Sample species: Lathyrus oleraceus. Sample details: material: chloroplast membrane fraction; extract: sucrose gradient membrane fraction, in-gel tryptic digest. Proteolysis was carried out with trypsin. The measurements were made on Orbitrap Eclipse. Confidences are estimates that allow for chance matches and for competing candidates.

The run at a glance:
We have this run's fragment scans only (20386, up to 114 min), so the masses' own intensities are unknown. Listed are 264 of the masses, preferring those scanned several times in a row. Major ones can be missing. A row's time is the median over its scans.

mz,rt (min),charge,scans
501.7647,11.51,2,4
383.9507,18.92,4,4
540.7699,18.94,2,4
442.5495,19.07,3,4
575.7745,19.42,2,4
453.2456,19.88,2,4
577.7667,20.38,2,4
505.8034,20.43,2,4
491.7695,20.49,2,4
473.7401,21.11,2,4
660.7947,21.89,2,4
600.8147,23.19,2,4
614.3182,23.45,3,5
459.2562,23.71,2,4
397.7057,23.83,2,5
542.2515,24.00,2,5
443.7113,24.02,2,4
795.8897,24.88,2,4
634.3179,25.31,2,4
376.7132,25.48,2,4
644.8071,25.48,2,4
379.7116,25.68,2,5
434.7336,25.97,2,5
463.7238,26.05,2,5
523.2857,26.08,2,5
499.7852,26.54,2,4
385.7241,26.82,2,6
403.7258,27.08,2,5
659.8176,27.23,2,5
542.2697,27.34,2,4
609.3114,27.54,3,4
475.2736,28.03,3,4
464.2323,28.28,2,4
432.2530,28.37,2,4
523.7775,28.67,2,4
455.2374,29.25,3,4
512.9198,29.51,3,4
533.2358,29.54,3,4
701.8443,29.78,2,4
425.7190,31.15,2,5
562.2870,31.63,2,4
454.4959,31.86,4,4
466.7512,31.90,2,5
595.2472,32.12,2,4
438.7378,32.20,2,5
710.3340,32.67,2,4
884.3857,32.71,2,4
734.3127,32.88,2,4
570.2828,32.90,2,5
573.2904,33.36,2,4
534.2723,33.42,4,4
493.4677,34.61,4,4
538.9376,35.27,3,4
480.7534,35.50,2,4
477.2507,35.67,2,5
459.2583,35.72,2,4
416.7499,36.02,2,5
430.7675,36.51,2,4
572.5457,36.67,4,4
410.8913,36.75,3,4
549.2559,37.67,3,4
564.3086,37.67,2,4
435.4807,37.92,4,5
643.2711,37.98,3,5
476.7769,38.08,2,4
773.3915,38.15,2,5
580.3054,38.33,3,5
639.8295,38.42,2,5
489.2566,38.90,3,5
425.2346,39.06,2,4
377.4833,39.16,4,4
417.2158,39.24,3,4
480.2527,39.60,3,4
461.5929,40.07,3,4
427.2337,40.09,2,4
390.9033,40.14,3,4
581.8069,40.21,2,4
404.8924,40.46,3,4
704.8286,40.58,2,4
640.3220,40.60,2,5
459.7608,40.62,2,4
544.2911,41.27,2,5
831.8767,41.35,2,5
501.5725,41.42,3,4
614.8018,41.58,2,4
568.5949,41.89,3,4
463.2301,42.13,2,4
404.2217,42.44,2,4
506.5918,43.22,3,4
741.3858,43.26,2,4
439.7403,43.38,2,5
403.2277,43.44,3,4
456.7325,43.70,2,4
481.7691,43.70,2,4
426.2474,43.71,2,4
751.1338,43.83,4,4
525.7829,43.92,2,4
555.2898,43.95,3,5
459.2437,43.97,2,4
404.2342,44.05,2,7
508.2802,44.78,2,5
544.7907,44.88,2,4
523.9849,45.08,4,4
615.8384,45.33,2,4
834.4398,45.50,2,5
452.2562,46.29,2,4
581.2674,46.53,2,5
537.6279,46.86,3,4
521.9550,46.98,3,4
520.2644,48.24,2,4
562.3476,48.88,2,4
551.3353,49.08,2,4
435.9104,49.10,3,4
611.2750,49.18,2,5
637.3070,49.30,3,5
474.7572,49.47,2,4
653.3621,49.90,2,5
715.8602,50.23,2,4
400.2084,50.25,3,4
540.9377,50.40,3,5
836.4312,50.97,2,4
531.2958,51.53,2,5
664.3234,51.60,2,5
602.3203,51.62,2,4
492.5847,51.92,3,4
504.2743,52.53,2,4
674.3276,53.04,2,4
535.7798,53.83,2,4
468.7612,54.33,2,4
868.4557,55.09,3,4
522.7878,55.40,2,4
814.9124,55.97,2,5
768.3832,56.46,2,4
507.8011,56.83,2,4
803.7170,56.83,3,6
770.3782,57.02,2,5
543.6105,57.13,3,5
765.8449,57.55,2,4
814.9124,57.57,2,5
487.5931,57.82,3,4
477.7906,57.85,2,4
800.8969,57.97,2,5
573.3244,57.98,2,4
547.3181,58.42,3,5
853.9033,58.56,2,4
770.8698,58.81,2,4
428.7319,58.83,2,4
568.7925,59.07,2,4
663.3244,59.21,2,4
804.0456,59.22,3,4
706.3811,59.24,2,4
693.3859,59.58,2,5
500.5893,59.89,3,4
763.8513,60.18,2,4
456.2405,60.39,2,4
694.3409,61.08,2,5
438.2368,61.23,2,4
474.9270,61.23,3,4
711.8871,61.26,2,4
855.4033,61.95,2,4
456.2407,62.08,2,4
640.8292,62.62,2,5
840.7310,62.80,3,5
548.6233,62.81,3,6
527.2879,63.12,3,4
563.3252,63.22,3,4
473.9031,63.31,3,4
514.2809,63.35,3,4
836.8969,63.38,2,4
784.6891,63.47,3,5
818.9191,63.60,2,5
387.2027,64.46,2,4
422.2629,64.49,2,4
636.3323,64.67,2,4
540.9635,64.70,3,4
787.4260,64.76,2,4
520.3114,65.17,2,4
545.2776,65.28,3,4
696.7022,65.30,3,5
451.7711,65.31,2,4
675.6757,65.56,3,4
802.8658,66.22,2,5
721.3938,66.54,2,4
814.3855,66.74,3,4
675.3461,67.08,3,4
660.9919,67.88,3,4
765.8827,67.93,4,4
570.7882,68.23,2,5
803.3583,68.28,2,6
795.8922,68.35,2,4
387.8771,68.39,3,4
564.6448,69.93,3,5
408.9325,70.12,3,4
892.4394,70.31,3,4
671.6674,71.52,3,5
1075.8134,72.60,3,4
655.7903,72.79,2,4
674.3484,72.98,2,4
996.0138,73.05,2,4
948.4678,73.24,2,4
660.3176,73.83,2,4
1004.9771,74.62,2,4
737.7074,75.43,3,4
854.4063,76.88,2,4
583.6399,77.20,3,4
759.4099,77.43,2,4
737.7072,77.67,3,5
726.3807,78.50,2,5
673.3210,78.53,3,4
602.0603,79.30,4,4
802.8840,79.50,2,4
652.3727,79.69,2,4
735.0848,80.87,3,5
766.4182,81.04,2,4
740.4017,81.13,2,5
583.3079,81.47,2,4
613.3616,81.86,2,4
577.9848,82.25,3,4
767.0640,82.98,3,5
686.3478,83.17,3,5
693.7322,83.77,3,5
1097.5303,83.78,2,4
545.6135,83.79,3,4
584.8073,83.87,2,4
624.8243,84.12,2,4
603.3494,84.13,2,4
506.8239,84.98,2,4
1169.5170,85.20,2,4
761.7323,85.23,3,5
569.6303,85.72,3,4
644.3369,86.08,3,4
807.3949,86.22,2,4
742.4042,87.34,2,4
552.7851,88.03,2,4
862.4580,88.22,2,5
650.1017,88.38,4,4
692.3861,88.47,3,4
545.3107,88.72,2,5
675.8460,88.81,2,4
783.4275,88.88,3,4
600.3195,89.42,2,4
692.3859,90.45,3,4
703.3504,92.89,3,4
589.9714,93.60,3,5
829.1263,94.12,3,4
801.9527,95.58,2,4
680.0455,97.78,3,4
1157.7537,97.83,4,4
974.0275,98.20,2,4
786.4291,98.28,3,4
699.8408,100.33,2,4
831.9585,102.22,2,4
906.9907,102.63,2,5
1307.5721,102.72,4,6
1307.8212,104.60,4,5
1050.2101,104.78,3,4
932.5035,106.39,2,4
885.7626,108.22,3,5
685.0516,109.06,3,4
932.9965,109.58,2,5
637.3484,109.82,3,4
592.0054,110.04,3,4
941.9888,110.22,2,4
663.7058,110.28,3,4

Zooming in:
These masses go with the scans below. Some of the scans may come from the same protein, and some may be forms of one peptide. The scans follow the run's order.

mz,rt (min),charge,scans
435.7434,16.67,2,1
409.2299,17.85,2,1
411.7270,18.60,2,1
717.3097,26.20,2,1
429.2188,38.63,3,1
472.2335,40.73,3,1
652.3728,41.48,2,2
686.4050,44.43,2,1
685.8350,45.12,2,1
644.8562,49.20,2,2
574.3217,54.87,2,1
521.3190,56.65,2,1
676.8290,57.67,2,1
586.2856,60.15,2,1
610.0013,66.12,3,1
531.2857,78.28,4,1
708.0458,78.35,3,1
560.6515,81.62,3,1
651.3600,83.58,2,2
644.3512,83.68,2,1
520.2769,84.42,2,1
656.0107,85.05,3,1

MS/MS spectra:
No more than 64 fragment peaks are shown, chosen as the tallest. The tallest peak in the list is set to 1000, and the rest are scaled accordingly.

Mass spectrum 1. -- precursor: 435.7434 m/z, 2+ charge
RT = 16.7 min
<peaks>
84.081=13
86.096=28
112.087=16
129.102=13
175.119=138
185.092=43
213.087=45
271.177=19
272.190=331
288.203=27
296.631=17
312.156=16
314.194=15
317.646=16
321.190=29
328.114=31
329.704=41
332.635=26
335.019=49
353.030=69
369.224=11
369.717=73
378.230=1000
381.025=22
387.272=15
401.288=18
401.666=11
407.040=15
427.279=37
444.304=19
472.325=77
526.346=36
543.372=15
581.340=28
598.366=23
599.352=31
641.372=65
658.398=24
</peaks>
Candidate: DPDVLRR
Confidence: high, 98%
Source protein: Translocon at the outer membrane of chloroplasts 64 (TOC64, Q9MUK5)
Marked peaks: 86.096 is imm(L/I) | 112.087 is imm(R-NH3) | 175.119 is y1 | 185.092 is a2 | 213.087 is b2 | 272.190 is y4++ | 312.156 is int PDV | 314.194 is y2-NH3 | 321.190 is y5-NH3++ | 328.114 is b3 | 329.704 is y5++ | 369.224 is y6-H2O++ | 369.717 is y6-NH3++ | 378.230 is y6++ | 427.279 is y3-NH3 | 444.304 is y3 | 526.346 is y4-NH3 | 543.372 is y4 | 581.340 is int PDVLR | 641.372 is y5-NH3 | 658.398 is y5

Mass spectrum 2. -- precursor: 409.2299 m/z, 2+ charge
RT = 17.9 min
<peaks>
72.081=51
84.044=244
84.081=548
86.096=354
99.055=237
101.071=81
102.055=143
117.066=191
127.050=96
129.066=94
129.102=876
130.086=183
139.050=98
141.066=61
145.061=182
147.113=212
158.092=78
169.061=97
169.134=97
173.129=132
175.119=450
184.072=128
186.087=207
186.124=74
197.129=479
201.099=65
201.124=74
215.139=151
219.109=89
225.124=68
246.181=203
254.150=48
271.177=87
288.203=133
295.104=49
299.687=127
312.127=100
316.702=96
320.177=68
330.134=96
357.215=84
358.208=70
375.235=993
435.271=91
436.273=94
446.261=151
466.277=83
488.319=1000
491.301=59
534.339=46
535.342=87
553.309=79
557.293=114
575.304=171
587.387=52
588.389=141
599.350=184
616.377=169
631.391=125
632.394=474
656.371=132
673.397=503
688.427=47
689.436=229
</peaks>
Candidate: GSGQISIR
Confidence: high, 99%
Source protein: a variant or close relative of AIG1-type G domain-containing protein (KIW84_014572, A0A9D5GZA4)
Marked peaks: 84.044 is imm(Q-NH3) | 86.096 is imm(L/I) | 101.071 is imm(Q) | 117.066 is a2 | 127.050 is b2-H2O | 145.061 is b2 | 158.092 is y1-NH3 | 173.129 is int IS-CO | 175.119 is y1 | 184.072 is b3-H2O | 186.087 is int GQ | 201.124 is int IS | 271.177 is y2-NH3 | 288.203 is y2 | 299.687 is y5-H2O++ | 312.127 is b4-H2O | 358.208 is y3-NH3 | 375.235 is y3 | 488.319 is y4 | 599.350 is y5-NH3 | 616.377 is y5 | 656.371 is y6-NH3 | 673.397 is y6

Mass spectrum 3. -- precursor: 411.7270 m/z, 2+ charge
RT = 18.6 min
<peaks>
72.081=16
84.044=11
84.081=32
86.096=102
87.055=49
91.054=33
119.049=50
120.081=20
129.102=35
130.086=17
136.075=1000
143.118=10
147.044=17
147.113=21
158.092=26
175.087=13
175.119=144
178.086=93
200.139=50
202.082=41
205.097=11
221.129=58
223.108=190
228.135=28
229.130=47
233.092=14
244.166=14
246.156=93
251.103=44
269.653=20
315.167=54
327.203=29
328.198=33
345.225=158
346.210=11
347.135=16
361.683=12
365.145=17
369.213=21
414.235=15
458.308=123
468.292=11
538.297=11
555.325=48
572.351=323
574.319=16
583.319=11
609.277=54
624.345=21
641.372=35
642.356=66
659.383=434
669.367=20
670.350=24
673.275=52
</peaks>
Candidate: YSNLVAR
Confidence: high, 99%
Source protein: AIG1-type G domain-containing protein (KIW84_014572, A0A9D5GZA4)
Marked peaks: 72.081 is imm(V) | 86.096 is imm(L/I) | 87.055 is imm(N) | 136.075 is imm(Y) | 158.092 is y1-NH3 | 175.119 is y1 | 200.139 is int NL-CO | 202.082 is int SN | 223.108 is a2 | 228.135 is int NL | 229.130 is y2-NH3 | 233.092 is b2-H2O | 246.156 is y2 | 251.103 is b2 | 315.167 is int SNL | 327.203 is int NLV | 328.198 is y3-NH3 | 345.225 is y3 | 347.135 is b3-H2O | 365.145 is b3 | 414.235 is int SNLV | 458.308 is y4 | 555.325 is y5-NH3 | 572.351 is y5 | 641.372 is y6-H2O | 642.356 is y6-NH3 | 659.383 is y6

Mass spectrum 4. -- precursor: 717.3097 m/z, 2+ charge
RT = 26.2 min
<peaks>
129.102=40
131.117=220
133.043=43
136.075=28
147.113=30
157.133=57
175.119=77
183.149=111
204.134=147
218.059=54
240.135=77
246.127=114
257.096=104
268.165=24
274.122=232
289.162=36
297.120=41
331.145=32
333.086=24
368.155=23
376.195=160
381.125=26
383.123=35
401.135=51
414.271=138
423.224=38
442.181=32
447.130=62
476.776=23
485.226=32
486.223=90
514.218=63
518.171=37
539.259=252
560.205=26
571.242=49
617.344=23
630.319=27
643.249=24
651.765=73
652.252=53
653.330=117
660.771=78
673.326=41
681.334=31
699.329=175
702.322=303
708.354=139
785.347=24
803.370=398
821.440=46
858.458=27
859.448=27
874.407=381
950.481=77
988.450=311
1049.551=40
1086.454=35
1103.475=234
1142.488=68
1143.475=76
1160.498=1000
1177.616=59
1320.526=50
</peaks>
Candidate: LC[Carbamidomethyl]GN[Deamidated]NATYYSNR
Confidence: high, 98%
Source protein: Translocon at the outer membrane of chloroplasts 64 (TOC64, Q9MUK5)
Marked peaks: 133.043 is imm(C(cam)) | 136.075 is imm(Y) | 175.119 is y1 | 218.059 is int C[Carbamidomethyl]G | 246.127 is a2 | 274.122 is b2 | 289.162 is y2 | 331.145 is b3 | 333.086 is int C[Carbamidomethyl]GN[Deamidated] | 376.195 is y3 | 447.130 is int C[Carbamidomethyl]GN[Deamidated]N | 539.259 is y4 | 651.765 is y11-H2O++ | 652.252 is y11-NH3++ | 660.771 is y11++ | 702.322 is y5 | 803.370 is y6 | 874.407 is y7 | 988.450 is y8 | 1086.454 is y9-NH3 | 1103.475 is y9 | 1142.488 is y10-H2O | 1143.475 is y10-NH3 | 1160.498 is y10 | 1320.526 is y11

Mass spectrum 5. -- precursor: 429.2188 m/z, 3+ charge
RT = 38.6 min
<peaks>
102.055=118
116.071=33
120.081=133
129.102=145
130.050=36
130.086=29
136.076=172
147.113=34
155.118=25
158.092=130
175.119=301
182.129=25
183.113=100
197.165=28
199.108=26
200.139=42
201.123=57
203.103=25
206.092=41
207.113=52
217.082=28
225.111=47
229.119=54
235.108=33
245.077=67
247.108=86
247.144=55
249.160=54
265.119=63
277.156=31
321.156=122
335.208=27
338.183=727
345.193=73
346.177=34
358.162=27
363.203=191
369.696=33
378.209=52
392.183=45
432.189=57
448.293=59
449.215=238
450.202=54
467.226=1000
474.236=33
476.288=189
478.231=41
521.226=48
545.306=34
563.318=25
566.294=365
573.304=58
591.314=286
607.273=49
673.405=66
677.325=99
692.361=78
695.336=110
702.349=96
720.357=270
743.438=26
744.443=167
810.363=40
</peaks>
Candidate: KAYLDEVEYR
Confidence: high, 99%
Source protein: AIG1-type G domain-containing protein (KIW84_014572, A0A9D5GZA4)
Marked peaks: 102.055 is imm(E) | 136.076 is imm(Y) | 158.092 is y1-NH3 | 175.119 is y1 | 182.129 is b2-H2O | 183.113 is b2-NH3 | 200.139 is b2 | 201.123 is int LD-CO | 207.113 is int AY-CO | 217.082 is int DE-CO | 225.111 is y3-H2O++ | 229.119 is int LD | 235.108 is int AY | 245.077 is int DE | 249.160 is int YL-CO | 277.156 is int YL | 321.156 is y2-NH3 | 335.208 is a3 | 338.183 is y2 | 345.193 is b3-H2O | 346.177 is b3-NH3 | 358.162 is int LDE | 363.203 is b3 | 392.183 is int YLD | 448.293 is a4 | 449.215 is y3-H2O | 450.202 is y3-NH3 | 467.226 is y3 | 476.288 is b4 | 521.226 is int YLDE | 563.318 is a5 | 566.294 is y4 | 573.304 is b5-H2O | 591.314 is b5 | 677.325 is y5-H2O | 692.361 is a6 | 695.336 is y5 | 702.349 is b6-H2O | 720.357 is b6 | 810.363 is y6

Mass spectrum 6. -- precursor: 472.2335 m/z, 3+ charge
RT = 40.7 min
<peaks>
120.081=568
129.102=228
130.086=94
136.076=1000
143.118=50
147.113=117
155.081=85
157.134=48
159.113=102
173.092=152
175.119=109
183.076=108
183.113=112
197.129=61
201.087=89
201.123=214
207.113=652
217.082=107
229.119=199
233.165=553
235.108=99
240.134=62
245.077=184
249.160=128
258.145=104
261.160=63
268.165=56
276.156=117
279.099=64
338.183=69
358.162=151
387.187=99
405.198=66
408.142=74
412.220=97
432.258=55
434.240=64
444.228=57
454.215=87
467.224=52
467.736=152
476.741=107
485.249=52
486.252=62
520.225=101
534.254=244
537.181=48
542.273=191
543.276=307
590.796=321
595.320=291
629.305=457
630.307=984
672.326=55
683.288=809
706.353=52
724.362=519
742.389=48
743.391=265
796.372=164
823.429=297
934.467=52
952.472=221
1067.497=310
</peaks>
Candidate: AYLDEVEYREK
Confidence: high, 99%
Source protein: AIG1-type G domain-containing protein (KIW84_014572, A0A9D5GZA4)
Marked peaks: 129.102 is y1-H2O | 130.086 is y1-NH3 | 136.076 is imm(Y) | 147.113 is y1 | 207.113 is a2 | 235.108 is b2 | 258.145 is y2-H2O | 276.156 is y2 | 358.162 is int LDE | 412.220 is y6++ | 432.258 is y3 | 467.736 is y7-H2O++ | 476.741 is y7++ | 534.254 is y8++ | 590.796 is y9++ | 595.320 is y4 | 672.326 is y10++ | 706.353 is y5-H2O | 724.362 is y5 | 823.429 is y6 | 934.467 is y7-H2O | 952.472 is y7 | 1067.497 is y8
Another precursor seems to contribute: EAISGFYR (2+), giving 175.119 is y1 | 201.087 is b2 | 338.183 is y2 | 485.249 is y3 | 542.273 is y4 | 629.305 is y5 | 742.389 is y6

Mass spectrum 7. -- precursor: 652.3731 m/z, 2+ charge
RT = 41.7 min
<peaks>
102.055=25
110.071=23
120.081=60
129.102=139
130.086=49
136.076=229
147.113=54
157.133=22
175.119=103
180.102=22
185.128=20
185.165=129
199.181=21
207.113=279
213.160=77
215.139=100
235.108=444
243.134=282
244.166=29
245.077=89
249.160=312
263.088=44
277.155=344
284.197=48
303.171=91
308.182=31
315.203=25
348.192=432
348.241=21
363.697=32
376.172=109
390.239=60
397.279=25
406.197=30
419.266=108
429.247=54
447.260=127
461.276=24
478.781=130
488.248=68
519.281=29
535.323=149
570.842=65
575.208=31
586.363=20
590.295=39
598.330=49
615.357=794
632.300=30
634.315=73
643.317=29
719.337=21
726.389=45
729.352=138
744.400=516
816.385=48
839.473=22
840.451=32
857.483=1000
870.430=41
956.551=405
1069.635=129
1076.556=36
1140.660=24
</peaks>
Candidate: YALVLEPTNKR
Confidence: high, 99%
Source protein: Translocon at the outer membrane of chloroplasts 64 (TOC64, Q9MUK5)
Marked peaks: 102.055 is imm(E) | 136.076 is imm(Y) | 157.133 is int AL-CO | 175.119 is y1 | 185.128 is int AL | 185.165 is int LV-CO | 207.113 is a2 | 213.160 is int LV | 215.139 is int LE-CO | 235.108 is b2 | 243.134 is int LE | 284.197 is int ALV | 308.182 is y5++ | 348.192 is b3 | 363.697 is y6-H2O++ | 397.279 is int ALVL | 419.266 is a4 | 429.247 is y7++ | 447.260 is b4 | 478.781 is y8++ | 535.323 is y9++ | 570.842 is y10++ | 598.330 is y5-NH3 | 615.357 is y5 | 726.389 is y6-H2O | 744.400 is y6 | 839.473 is y7-H2O | 840.451 is y7-NH3 | 857.483 is y7 | 956.551 is y8 | 1069.635 is y9

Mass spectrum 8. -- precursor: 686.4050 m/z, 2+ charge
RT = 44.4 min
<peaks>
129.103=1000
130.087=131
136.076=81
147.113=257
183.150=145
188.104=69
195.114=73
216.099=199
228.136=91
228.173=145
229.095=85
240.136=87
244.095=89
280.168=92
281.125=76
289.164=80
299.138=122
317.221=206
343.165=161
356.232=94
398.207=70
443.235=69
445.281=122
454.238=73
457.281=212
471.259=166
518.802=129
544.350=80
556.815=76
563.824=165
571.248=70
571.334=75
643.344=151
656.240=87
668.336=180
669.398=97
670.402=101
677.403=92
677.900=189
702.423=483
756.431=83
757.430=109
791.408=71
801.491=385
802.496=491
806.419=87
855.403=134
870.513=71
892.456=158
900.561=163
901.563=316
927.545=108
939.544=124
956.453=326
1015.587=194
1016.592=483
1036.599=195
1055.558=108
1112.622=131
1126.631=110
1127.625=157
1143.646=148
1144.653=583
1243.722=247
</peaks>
Candidate: KVQDVVGTVQGIK via the M+1 peak
Confidence: high, 99%
Source protein: AIG1-type G domain-containing protein (KIW84_014572, A0A9D5GZA4)
Marked peaks: 129.103 is y1-H2O | 130.087 is y1-NH3 | 147.113 is y1 | 228.173 is b2 | 317.221 is y3 | 343.165 is int VQD | 356.232 is b3 | 445.281 is y4 | 454.238 is b4-NH3 | 471.259 is b4 | 518.802 is b10-H2O++ | 544.350 is y5 | 669.398 is b6 | 670.402 is b6 iso1 | 677.403 is parent-NH3++ | 677.900 is parent-NH3++ iso1 | 702.423 is y7 | 801.491 is y8 | 802.496 is y8 iso1 | 900.561 is y9 | 901.563 is y9 iso1 | 1015.587 is y10 | 1016.592 is y10 iso1 | 1143.646 is y11 | 1144.653 is y11 iso1

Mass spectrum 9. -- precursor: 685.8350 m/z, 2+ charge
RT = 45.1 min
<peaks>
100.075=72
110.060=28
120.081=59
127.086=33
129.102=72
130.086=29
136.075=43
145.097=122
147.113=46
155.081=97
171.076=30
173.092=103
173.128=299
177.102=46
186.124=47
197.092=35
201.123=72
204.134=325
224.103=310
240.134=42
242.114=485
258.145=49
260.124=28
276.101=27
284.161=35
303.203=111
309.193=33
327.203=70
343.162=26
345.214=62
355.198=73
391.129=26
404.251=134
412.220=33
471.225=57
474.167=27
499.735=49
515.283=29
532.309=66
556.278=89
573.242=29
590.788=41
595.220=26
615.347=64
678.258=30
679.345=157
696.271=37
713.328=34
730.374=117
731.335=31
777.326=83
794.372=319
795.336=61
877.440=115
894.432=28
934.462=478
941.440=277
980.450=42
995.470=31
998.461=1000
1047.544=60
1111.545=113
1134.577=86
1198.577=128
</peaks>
Candidate: ATSLGFDM[Oxidation]QTVGK
Confidence: high, 99%
Source protein: AIG1-type G domain-containing protein (KIW84_014572, A0A9D5GZA4)
Marked peaks: 120.081 is imm(F) | 129.102 is y1-H2O | 130.086 is y1-NH3 | 145.097 is a2 | 147.113 is y1 | 155.081 is b2-H2O | 173.092 is b2 | 173.128 is int SL-CO | 186.124 is y2-H2O | 201.123 is int SL | 204.134 is y2 | 240.134 is int SLG-H2O | 242.114 is b3-H2O | 258.145 is int SLG | 260.124 is b3 | 276.101 is int M[Oxidation]Q | 303.203 is y3 | 355.198 is b4-H2O | 391.129 is int DM[Oxidation]Q | 404.251 is y4 | 412.220 is b5-H2O | 471.225 is y8++ | 499.735 is y9++ | 515.283 is y5-NH3 | 532.309 is y5 | 556.278 is y10++ | 590.788 is y11-H2O++ | 615.347 is y6-CH4SO | 679.345 is y6 | 730.374 is y7-CH4SO | 794.372 is y7 | 877.440 is y8-CH4SO | 934.462 is y9-CH4SO | 941.440 is y8 | 980.450 is y9-H2O | 998.461 is y9 | 1047.544 is y10-CH4SO | 1111.545 is y10 | 1134.577 is y11-CH4SO | 1198.577 is y11

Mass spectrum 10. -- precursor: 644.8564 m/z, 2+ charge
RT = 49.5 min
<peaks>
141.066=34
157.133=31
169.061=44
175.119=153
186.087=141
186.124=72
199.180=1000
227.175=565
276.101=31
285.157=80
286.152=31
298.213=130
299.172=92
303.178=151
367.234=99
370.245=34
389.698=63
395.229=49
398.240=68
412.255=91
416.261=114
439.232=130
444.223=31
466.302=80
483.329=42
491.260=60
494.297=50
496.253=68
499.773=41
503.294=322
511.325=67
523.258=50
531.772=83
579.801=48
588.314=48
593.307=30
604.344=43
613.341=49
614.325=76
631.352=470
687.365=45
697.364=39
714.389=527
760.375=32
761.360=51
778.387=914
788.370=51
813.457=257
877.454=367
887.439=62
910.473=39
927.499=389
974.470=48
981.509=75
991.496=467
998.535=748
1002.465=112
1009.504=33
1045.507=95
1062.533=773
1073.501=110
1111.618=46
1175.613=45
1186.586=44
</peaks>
Candidate: LLANVM[Oxidation]QSLQR
Confidence: high, 99%
Source protein: Translocon at the outer membrane of chloroplasts 64 (TOC64, Q9MUK5)
Marked peaks: 175.119 is y1 | 186.087 is int AN | 199.180 is a2 | 227.175 is b2 | 276.101 is int M[Oxidation]Q | 285.157 is int ANV | 286.152 is y2-NH3 | 298.213 is b3 | 299.172 is int LAN | 303.178 is y2 | 389.698 is y6++ | 395.229 is b4-NH3 | 398.240 is int LANV | 412.255 is b4 | 416.261 is y3 | 439.232 is y7++ | 483.329 is a5 | 494.297 is b5-NH3 | 496.253 is y8++ | 499.773 is y9-CH4SO++ | 503.294 is y4 | 511.325 is b5 | 523.258 is y9-NH3++ | 531.772 is y9++ | 579.801 is y10-NH3++ | 588.314 is y10++ | 613.341 is y5-H2O | 614.325 is y5-NH3 | 631.352 is y5 | 714.389 is y6-CH4SO | 760.375 is y6-H2O | 761.360 is y6-NH3 | 778.387 is y6 | 813.457 is y7-CH4SO | 877.454 is y7 | 927.499 is y8-CH4SO | 974.470 is y8-NH3 | 991.496 is y8 | 998.535 is y9-CH4SO | 1045.507 is y9-NH3 | 1062.533 is y9 | 1111.618 is y10-CH4SO | 1175.613 is y10

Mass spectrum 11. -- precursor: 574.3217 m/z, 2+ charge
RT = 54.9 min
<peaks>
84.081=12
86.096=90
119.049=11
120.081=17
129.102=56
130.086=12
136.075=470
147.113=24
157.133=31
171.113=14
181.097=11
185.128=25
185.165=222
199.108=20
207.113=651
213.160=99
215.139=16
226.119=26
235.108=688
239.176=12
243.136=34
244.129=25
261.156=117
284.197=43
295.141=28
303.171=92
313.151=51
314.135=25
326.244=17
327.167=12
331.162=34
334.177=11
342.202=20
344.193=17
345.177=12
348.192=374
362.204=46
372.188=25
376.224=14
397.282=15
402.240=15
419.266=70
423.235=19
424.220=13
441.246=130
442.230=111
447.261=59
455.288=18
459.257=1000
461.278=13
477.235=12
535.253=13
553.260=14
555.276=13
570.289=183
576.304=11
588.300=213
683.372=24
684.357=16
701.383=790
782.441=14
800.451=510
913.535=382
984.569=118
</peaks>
Relative to scan 7, this peptide measures about 156.10 Da lighter. The peaks in common include that scan's b2, b3 and b4. Shifted by that mass: that scan's y5 to 459.257 (y4 here), y6 to 588.300 (y5 here), y7 to 701.383 (y6 here), y8 to 800.451 (y7 here), y9 to 913.535 (y8 here).
Candidate: YALVLEPTNK
Confidence: high, 99%
Source protein: Translocon at the outer membrane of chloroplasts 64 (TOC64, Q9MUK5)
Marked peaks: 84.081 is imm(K-NH3) | 86.096 is imm(L/I) | 129.102 is y1-H2O | 130.086 is y1-NH3 | 136.075 is imm(Y) | 147.113 is y1 | 157.133 is int AL-CO | 171.113 is int PT-CO | 181.097 is int PT-H2O | 185.128 is int AL | 185.165 is int LV-CO | 199.108 is int PT | 207.113 is a2 | 213.160 is int LV | 215.139 is int LE-CO | 235.108 is b2 | 243.136 is int LE | 244.129 is y2-NH3 | 261.156 is y2 | 284.197 is int ALV | 295.141 is int PTN-H2O | 313.151 is int PTN | 326.244 is int LVL | 342.202 is int VLE | 344.193 is y3-H2O | 345.177 is y3-NH3 | 348.192 is b3 | 362.204 is y3 | 397.282 is int ALVL | 419.266 is a4 | 441.246 is y4-H2O | 442.230 is y4-NH3 | 447.261 is b4 | 455.288 is int LVLE | 459.257 is y4 | 570.289 is y5-H2O | 588.300 is y5 | 683.372 is y6-H2O | 684.357 is y6-NH3 | 701.383 is y6 | 782.441 is y7-H2O | 800.451 is y7 | 913.535 is y8 | 984.569 is y9

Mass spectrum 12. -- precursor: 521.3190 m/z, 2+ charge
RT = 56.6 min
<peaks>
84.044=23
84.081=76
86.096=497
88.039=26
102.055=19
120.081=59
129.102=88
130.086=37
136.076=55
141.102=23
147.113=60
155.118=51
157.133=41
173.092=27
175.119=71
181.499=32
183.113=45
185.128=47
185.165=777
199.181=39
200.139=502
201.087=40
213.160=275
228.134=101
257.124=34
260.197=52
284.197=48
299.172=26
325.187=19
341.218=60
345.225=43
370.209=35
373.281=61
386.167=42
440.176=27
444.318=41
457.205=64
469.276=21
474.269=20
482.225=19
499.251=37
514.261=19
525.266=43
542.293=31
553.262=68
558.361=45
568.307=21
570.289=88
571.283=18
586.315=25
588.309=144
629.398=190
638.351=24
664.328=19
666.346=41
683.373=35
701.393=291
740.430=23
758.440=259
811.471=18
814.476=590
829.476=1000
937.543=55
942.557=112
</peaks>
Candidate: VLAEANALLK
Confidence: high, 99%
Source protein: a variant or close relative of AIG1-type G domain-containing protein (KIW84_014572, A0A9D5GZA4)
Marked peaks: 84.044 is imm(E-H2O) | 84.081 is imm(K-NH3) | 86.096 is imm(L/I) | 102.055 is imm(E) | 129.102 is y1-H2O | 130.086 is y1-NH3 | 147.113 is y1 | 157.133 is int LA-CO | 173.092 is int AE-CO | 185.128 is int LA | 185.165 is a2 | 201.087 is int AE | 213.160 is b2 | 257.124 is int ANA | 260.197 is y2 | 284.197 is b3 | 299.172 is int NAL | 370.209 is int ANAL | 373.281 is y3 | 386.167 is int AEAN | 444.318 is y4 | 558.361 is y5 | 629.398 is y6 | 740.430 is y7-H2O | 758.440 is y7 | 811.471 is y8-H2O | 829.476 is y8 | 942.557 is y9

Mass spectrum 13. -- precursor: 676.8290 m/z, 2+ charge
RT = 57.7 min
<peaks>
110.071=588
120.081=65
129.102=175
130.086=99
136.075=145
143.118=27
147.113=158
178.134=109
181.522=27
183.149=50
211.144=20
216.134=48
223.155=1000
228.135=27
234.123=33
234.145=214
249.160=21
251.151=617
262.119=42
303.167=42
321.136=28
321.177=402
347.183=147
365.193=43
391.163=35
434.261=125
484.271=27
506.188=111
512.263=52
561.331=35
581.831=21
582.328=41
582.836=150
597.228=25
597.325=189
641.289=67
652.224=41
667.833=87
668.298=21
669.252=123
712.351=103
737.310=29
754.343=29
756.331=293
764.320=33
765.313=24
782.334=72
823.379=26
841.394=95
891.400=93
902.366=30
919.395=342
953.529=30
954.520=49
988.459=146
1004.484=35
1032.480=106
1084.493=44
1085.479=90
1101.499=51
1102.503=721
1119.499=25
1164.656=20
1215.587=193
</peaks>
Candidate: HINFEDYISSK
Confidence: high, 99%
Source protein: Translocon at the outer membrane of chloroplasts 64 (TOC64, Q9MUK5)
Marked peaks: 110.071 is imm(H) | 120.081 is imm(F) | 129.102 is y1-H2O | 130.086 is y1-NH3 | 136.075 is imm(Y) | 147.113 is y1 | 216.134 is y2-H2O | 223.155 is a2 | 228.135 is int IN | 234.123 is int NF-CO | 234.145 is y2 | 251.151 is b2 | 262.119 is int NF | 303.167 is y3-H2O | 321.177 is y3 | 347.183 is b3-H2O | 365.193 is b3 | 391.163 is int NFE | 434.261 is y4 | 506.188 is int NFED | 512.263 is b4 | 597.325 is y5 | 712.351 is y6 | 756.331 is b6 | 823.379 is y7-H2O | 841.394 is y7 | 891.400 is a7 | 902.366 is b7-NH3 | 919.395 is b7 | 988.459 is y8 | 1004.484 is a8 | 1032.480 is b8 | 1084.493 is y9-H2O | 1085.479 is y9-NH3 | 1101.499 is b9-H2O | 1102.503 is y9 | 1215.587 is y10

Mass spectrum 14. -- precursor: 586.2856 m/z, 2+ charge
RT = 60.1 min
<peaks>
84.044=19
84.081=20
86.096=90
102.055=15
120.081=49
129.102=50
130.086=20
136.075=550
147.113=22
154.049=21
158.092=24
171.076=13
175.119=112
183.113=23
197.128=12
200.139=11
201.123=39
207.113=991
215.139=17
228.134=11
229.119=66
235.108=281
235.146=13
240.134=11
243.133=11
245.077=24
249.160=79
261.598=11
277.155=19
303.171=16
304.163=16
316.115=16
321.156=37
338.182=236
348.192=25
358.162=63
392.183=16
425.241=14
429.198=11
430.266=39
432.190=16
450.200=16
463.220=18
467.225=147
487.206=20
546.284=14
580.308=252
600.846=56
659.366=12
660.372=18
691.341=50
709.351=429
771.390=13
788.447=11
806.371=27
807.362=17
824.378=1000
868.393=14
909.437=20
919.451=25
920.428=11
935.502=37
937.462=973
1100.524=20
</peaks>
Candidate: AYLDEIEYR
Confidence: high, 99%
Source protein: a variant or close relative of AIG1-type G domain-containing protein (KIW84_014572, A0A9D5GZA4)
Marked peaks: 84.044 is imm(E-H2O) | 86.096 is imm(L/I) | 102.055 is imm(E) | 136.075 is imm(Y) | 158.092 is y1-NH3 | 175.119 is y1 | 201.123 is int LD-CO | 207.113 is a2 | 215.139 is int EI-CO | 229.119 is int LD | 235.108 is b2 | 243.133 is int EI | 245.077 is int DE | 249.160 is int YL-CO | 277.155 is int YL | 321.156 is y2-NH3 | 338.182 is y2 | 348.192 is b3 | 358.162 is int LDE | 392.183 is int YLD | 450.200 is y3-NH3 | 463.220 is b4 | 467.225 is y3 | 487.206 is int DEIE | 580.308 is y4 | 691.341 is y5-H2O | 709.351 is y5 | 806.371 is y6-H2O | 824.378 is y6 | 919.451 is y7-H2O | 920.428 is y7-NH3 | 937.462 is y7 | 1100.524 is y8

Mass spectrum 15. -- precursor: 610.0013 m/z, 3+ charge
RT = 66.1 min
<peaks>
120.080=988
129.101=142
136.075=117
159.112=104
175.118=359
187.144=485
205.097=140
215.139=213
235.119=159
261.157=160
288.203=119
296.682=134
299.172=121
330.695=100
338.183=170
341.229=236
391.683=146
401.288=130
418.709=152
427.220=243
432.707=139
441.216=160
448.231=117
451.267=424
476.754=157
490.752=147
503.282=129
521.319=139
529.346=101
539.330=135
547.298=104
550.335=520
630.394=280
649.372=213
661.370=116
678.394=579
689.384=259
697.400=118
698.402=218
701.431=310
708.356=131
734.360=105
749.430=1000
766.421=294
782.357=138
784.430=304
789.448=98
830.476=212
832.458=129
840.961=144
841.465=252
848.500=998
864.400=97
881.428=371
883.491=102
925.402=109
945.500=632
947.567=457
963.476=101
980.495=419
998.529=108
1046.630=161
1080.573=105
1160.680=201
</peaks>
Candidate: FGQTPHNVVVAQVLYR
Confidence: high, 99%
Source protein: AIG1-type G domain-containing protein (KIW84_014572, A0A9D5GZA4)
Marked peaks: 120.080 is imm(F) | 136.075 is imm(Y) | 175.118 is y1 | 205.097 is b2 | 235.119 is int PH | 299.172 is int VAQ | 338.183 is y2 | 391.683 is b7++ | 432.707 is b8-NH3++ | 441.216 is b8++ | 448.231 is int PHNV | 451.267 is y3 | 490.752 is b9++ | 547.298 is int PHNVV | 550.335 is y4 | 649.372 is y11++ | 661.370 is y5-NH3 | 678.394 is y5 | 689.384 is y12-NH3++ | 749.430 is y6 | 782.357 is b7 | 832.458 is y15-NH3++ | 840.961 is y15++ | 841.465 is y15++ iso1 | 848.500 is y7 | 864.400 is b8-NH3 | 881.428 is b8 | 947.567 is y8 | 963.476 is b9-NH3 | 980.495 is b9 | 1046.630 is y9 | 1160.680 is y10

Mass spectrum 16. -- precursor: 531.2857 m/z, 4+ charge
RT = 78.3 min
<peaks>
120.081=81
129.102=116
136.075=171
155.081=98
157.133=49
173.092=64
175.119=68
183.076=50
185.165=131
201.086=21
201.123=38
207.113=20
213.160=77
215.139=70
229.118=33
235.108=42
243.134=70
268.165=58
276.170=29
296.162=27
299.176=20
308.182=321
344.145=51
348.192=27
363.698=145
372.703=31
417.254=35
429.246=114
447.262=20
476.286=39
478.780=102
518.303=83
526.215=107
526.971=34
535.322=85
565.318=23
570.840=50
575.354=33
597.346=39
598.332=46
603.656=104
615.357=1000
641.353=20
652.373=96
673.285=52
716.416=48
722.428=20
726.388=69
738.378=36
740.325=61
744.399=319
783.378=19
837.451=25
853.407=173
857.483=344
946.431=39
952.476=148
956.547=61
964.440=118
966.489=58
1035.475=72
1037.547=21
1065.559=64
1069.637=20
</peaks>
Relative to scan 7, this peptide measures about 818.38 Da heavier. Shared peaks include scan 7's y6, y7, y7++, y8, y8++, y9, y9++ and y10++.
Candidate: EAIDDFKYALVLEPTNKR
Confidence: high, 99%
Source protein: Translocon at the outer membrane of chloroplasts 64 (TOC64, Q9MUK5)
Marked peaks: 120.081 is imm(F) | 136.075 is imm(Y) | 173.092 is a2 | 175.119 is y1 | 183.076 is b2-H2O | 185.165 is int LV-CO | 201.086 is b2 | 201.123 is int ID-CO | 207.113 is int YA-CO | 213.160 is int LV | 215.139 is int LE-CO | 229.118 is int ID | 235.108 is int YA | 243.134 is int LE | 276.170 is int FK | 296.162 is b3-H2O | 299.176 is y5-H2O++ | 308.182 is y5++ | 344.145 is int IDD | 348.192 is int YAL | 363.698 is y6-H2O++ | 372.703 is y6++ | 417.254 is y3 | 429.246 is y7++ | 447.262 is int YALV | 476.286 is int KYAL | 478.780 is y8++ | 518.303 is y4 | 526.215 is b5-H2O | 526.971 is y13+++ | 535.322 is y9++ | 565.318 is y14+++ | 570.840 is y10++ | 597.346 is y5-H2O | 598.332 is y5-NH3 | 603.656 is y15+++ | 615.357 is y5 | 641.353 is y16+++ | 652.373 is y11++ | 673.285 is b6-H2O | 716.416 is y12++ | 726.388 is y6-H2O | 744.399 is y6 | 857.483 is y7 | 956.547 is y8 | 964.440 is b8-H2O | 1035.475 is b9-H2O | 1069.637 is y9

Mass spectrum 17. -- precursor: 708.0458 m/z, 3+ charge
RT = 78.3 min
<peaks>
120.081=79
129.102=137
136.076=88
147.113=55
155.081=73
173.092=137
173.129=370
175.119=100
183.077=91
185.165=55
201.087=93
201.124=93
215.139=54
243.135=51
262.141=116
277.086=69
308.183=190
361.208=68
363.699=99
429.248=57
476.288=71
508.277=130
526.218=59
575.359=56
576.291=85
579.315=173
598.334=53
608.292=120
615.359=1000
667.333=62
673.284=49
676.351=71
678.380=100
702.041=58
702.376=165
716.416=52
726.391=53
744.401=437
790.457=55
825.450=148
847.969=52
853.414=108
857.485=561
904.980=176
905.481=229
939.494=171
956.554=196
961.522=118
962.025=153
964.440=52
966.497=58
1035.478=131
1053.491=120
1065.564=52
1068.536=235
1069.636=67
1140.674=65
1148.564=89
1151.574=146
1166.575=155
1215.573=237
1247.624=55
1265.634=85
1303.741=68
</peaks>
Same neutral mass as scan 16, in a different charge state and at about the same time. Shared peaks include that scan's y5, y5++, y6, y7, y7++, y8, y9 and y12++.
Candidate: EAIDDFKYALVLEPTNKR
Confidence: high, 99%
Source protein: Translocon at the outer membrane of chloroplasts 64 (TOC64, Q9MUK5)
Marked peaks: 120.081 is imm(F) | 136.076 is imm(Y) | 173.092 is a2 | 175.119 is y1 | 183.077 is b2-H2O | 201.087 is b2 | 215.139 is int LE-CO | 243.135 is int LE | 308.183 is y5++ | 363.699 is y6-H2O++ | 429.248 is y7++ | 476.288 is int KYAL | 526.218 is b5-H2O | 598.334 is y5-NH3 | 615.359 is y5 | 673.284 is b6-H2O | 702.041 is parent-H2O+++ | 702.376 is parent-NH3+++ | 716.416 is y12++ | 726.391 is y6-H2O | 744.401 is y6 | 857.485 is y7 | 904.980 is y15++ | 905.481 is y15++ iso1 | 956.554 is y8 | 961.522 is y16++ | 962.025 is y16++ iso1 | 964.440 is b8-H2O | 1035.478 is b9-H2O | 1053.491 is b9 | 1069.636 is y9 | 1140.674 is y10 | 1148.564 is b10-H2O | 1166.575 is b10 | 1247.624 is b11-H2O | 1265.634 is b11 | 1303.741 is y11

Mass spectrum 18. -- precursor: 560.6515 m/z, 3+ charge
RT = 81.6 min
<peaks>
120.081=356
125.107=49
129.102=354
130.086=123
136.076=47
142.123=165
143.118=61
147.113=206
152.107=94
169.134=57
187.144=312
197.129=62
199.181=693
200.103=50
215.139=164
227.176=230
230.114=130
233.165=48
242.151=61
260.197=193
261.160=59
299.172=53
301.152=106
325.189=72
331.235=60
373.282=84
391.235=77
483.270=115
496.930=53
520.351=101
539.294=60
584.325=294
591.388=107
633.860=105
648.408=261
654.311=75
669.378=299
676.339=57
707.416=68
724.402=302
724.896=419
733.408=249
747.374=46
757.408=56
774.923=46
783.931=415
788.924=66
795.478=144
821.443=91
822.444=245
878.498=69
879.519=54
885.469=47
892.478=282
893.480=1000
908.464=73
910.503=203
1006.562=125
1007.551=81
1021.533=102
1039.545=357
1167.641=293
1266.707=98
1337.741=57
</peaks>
Candidate: LTQAVKEDFGAFLLK
Confidence: high, 99%
Source protein: Translocon at the outer membrane of chloroplasts 64 (TOC64, Q9MUK5)
Marked peaks: 120.081 is imm(F) | 129.102 is y1-H2O | 130.086 is y1-NH3 | 147.113 is y1 | 187.144 is y3++ | 197.129 is b2-H2O | 199.181 is int LL-CO | 200.103 is int QA | 215.139 is b2 | 227.176 is int LL | 230.114 is int TQ | 233.165 is int FL-CO | 260.197 is y2 | 261.160 is int FL | 299.172 is int QAV | 301.152 is int TQA | 325.189 is b3-H2O | 373.282 is y3 | 520.351 is y4 | 584.325 is y10++ | 591.388 is y5 | 633.860 is y11++ | 648.408 is y6 | 669.378 is y12++ | 724.402 is y13-H2O++ | 724.896 is y13-NH3++ | 733.408 is y13++ | 774.923 is y14-H2O++ | 783.931 is y14++ | 795.478 is y7 | 885.469 is b8 | 893.480 is y8-NH3 | 910.503 is y8 | 1021.533 is y9-H2O | 1039.545 is y9 | 1167.641 is y10 | 1266.707 is y11 | 1337.741 is y12

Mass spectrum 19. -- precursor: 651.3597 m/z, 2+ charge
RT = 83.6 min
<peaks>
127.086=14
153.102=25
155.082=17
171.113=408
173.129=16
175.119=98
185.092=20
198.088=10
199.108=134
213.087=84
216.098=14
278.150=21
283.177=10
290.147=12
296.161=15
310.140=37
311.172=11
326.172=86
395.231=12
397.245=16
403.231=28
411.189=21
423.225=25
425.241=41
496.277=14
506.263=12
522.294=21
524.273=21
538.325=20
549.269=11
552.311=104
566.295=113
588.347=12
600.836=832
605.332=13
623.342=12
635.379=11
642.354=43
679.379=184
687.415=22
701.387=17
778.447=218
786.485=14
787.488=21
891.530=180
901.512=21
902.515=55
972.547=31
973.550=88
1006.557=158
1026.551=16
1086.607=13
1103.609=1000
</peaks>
Candidate: TPPDIVLYLDR
Confidence: high, 99%
Source protein: AIG1-type G domain-containing protein (KIW84_014572, A0A9D5GZA4)
Marked peaks: 171.113 is a2 | 175.119 is y1 | 185.092 is int PD-CO | 199.108 is b2 | 213.087 is int PD | 278.150 is b3-H2O | 290.147 is y2 | 296.161 is b3 | 310.140 is int PPD | 326.172 is int PDI | 403.231 is y3 | 411.189 is b4 | 423.225 is int PPDI | 425.241 is int PDIV | 496.277 is a5 | 506.263 is b5-H2O | 522.294 is int PPDIV | 524.273 is b5 | 538.325 is int PDIVL | 549.269 is y4-NH3 | 552.311 is y9++ | 566.295 is y4 | 600.836 is y10++ | 605.332 is b6-H2O | 623.342 is b6 | 635.379 is int PPDIVL | 642.354 is parent-H2O++ | 679.379 is y5 | 701.387 is int PDIVLY | 778.447 is y6 | 891.530 is y7 | 1006.557 is y8 | 1103.609 is y9

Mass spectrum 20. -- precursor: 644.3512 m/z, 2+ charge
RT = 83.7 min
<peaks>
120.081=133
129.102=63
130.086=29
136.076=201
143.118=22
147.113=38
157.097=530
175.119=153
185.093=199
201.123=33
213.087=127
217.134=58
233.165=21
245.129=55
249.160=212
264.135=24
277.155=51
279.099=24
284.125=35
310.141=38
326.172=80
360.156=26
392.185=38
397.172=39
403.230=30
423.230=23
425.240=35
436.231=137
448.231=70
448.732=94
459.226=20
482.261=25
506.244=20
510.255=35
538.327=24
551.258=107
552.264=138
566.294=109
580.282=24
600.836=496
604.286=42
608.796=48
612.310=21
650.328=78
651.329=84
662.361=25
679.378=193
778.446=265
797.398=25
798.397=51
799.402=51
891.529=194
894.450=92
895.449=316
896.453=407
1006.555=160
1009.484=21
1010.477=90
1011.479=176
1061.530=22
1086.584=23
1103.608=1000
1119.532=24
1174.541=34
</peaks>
Candidate: SPPDIVLYLDR
Confidence: high, 99%
Source protein: a variant or close relative of AIG1-type G domain-containing protein (KIW84_014572, A0A9D5GZA4)
Marked peaks: 136.076 is imm(Y) | 157.097 is a2 | 175.119 is y1 | 185.093 is b2 | 213.087 is int PD | 249.160 is int LY-CO | 264.135 is b3-H2O | 277.155 is int LY | 310.141 is int PPD | 326.172 is int PDI | 392.185 is int YLD | 397.172 is b4 | 403.230 is y3 | 425.240 is int PDIV | 482.261 is a5 | 510.255 is b5 | 538.327 is int PDIVL | 566.294 is y4 | 600.836 is y10++ | 679.378 is y5 | 778.446 is y6 | 891.529 is y7 | 1006.555 is y8 | 1086.584 is y9-NH3 | 1103.608 is y9

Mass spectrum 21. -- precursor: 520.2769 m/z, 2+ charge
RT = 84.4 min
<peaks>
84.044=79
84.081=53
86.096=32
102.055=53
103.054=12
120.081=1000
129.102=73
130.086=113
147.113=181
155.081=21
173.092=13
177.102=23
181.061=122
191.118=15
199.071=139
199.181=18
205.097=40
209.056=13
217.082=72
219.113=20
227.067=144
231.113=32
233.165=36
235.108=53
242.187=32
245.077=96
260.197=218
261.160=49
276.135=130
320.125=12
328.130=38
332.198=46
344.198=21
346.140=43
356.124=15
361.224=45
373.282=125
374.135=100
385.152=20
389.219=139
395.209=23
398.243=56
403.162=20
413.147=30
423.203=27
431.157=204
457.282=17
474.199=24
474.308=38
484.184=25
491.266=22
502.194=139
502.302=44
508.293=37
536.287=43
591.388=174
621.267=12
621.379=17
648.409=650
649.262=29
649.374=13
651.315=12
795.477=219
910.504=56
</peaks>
Compared with scan 18, this peptide measures about 640.39 Da lighter. Recurring here: that scan's y1, y2, y3, y5, y6, y7 and y8. Shifted by that mass: scan 18's b8 to 245.077 (b2 here).
Candidate: EDFGAFLLK
Confidence: high, 99%
Source protein: Translocon at the outer membrane of chloroplasts 64 (TOC64, Q9MUK5)
Marked peaks: 84.044 is imm(E-H2O) | 84.081 is imm(K-NH3) | 86.096 is imm(L/I) | 102.055 is a1 | 120.081 is imm(F) | 129.102 is y1-H2O | 130.086 is y1-NH3 | 147.113 is y1 | 177.102 is int FG-CO | 191.118 is int AF-CO | 205.097 is int FG | 217.082 is a2 | 219.113 is int AF | 227.067 is b2-H2O | 233.165 is int FL-CO | 242.187 is y2-H2O | 245.077 is b2 | 260.197 is y2 | 261.160 is int FL | 276.135 is int FGA | 320.125 is int DFG | 332.198 is int AFL | 373.282 is y3 | 374.135 is b3-H2O | 389.219 is int GAFL | 398.243 is y7++ | 423.203 is int FGAF | 431.157 is b4-H2O | 502.194 is b5-H2O | 591.388 is y5 | 648.409 is y6 | 649.262 is b6-H2O | 795.477 is y7 | 910.504 is y8

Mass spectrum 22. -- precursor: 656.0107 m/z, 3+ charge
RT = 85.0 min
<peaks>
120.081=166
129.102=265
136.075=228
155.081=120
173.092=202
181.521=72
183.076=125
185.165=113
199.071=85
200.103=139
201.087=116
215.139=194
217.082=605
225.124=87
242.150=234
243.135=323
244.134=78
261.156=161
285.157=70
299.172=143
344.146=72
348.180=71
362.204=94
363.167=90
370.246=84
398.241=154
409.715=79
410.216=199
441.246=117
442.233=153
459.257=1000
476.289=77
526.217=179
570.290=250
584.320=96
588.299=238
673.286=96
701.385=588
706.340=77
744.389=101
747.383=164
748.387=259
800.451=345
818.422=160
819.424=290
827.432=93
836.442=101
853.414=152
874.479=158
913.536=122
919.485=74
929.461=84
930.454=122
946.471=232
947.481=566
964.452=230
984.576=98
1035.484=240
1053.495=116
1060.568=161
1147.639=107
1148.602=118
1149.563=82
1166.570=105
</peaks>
Against scan 16, the neutral mass is about 156.10 Da lighter. The peaks in common include that scan's b2. Moved by the same mass: that scan's y3 to 261.156 (y2 here), y4 to 362.204 (y3 here), y5 to 459.257 (y4 here), y6 to 588.299 (y5 here), y7 to 701.385 (y6 here).
Candidate: EAIDDFKYALVLEPTNK
Confidence: high, 99%
Source protein: Translocon at the outer membrane of chloroplasts 64 (TOC64, Q9MUK5)
Marked peaks: 120.081 is imm(F) | 129.102 is y1-H2O | 136.075 is imm(Y) | 173.092 is a2 | 183.076 is b2-H2O | 201.087 is b2 | 215.139 is int LE-CO | 225.124 is int LE-H2O | 243.135 is int LE | 261.156 is y2 | 344.146 is int IDD | 362.204 is y3 | 441.246 is y4-H2O | 442.233 is y4-NH3 | 459.257 is y4 | 476.289 is int KYAL | 526.217 is b5-H2O | 570.290 is y5-H2O | 588.299 is y5 | 673.286 is b6-H2O | 701.385 is y6 | 800.451 is y7 | 818.422 is y14-NH3++ | 913.536 is y8 | 964.452 is b8-H2O | 984.576 is y9 | 1035.484 is b9-H2O | 1053.495 is b9 | 1147.639 is y10 | 1166.570 is b10

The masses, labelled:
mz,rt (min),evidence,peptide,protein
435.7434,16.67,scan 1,DPDVLRR,TOC64
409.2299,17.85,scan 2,GSGQISIR,a variant or close relative of AIG1-type G domain-containing protein (A0A9D5GZA4)
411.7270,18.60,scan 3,YSNLVAR,AIG1-type G domain-containing protein (A0A9D5GZA4)
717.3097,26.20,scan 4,LC[Carbamidomethyl]GN[Deamidated]NATYYSNR,TOC64
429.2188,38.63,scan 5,KAYLDEVEYR,AIG1-type G domain-containing protein (A0A9D5GZA4)
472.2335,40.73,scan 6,AYLDEVEYREK,AIG1-type G domain-containing protein (A0A9D5GZA4)
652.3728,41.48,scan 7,YALVLEPTNKR,TOC64
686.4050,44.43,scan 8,KVQDVVGTVQGIK via the M+1 peak,AIG1-type G domain-containing protein (A0A9D5GZA4)
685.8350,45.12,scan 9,ATSLGFDM[Oxidation]QTVGK,AIG1-type G domain-containing protein (A0A9D5GZA4)
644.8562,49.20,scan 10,LLANVM[Oxidation]QSLQR,TOC64
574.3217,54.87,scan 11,YALVLEPTNK,TOC64
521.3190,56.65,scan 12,VLAEANALLK,a variant or close relative of AIG1-type G domain-containing protein (A0A9D5GZA4)
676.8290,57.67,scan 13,HINFEDYISSK,TOC64
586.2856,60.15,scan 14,AYLDEIEYR,a variant or close relative of AIG1-type G domain-containing protein (A0A9D5GZA4)
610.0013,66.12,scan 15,FGQTPHNVVVAQVLYR,AIG1-type G domain-containing protein (A0A9D5GZA4)
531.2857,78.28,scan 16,EAIDDFKYALVLEPTNKR,TOC64
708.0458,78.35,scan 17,EAIDDFKYALVLEPTNKR,TOC64
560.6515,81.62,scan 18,LTQAVKEDFGAFLLK,TOC64
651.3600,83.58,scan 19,TPPDIVLYLDR,AIG1-type G domain-containing protein (A0A9D5GZA4)
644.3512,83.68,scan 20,SPPDIVLYLDR,a variant or close relative of AIG1-type G domain-containing protein (A0A9D5GZA4)
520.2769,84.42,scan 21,EDFGAFLLK,TOC64
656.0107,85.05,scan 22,EAIDDFKYALVLEPTNK,TOC64

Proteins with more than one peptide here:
- Scans 1, 4, 7, 10, 11, 13, 16, 17, 18, 21 and 22: 10 peptides of Translocon at the outer membrane of chloroplasts 64 (TOC64, Q9MUK5). These scans cover residues 29-43, 211-217, 272-282, 305-315, 506-517 and 563-580 of its 593 residues.
- Scans 2, 3, 5, 6, 8, 9, 12, 14, 15, 19 and 20: 11 peptides of AIG1-type G domain-containing protein (KIW84_014572, A0A9D5GZA4) or of its close relatives.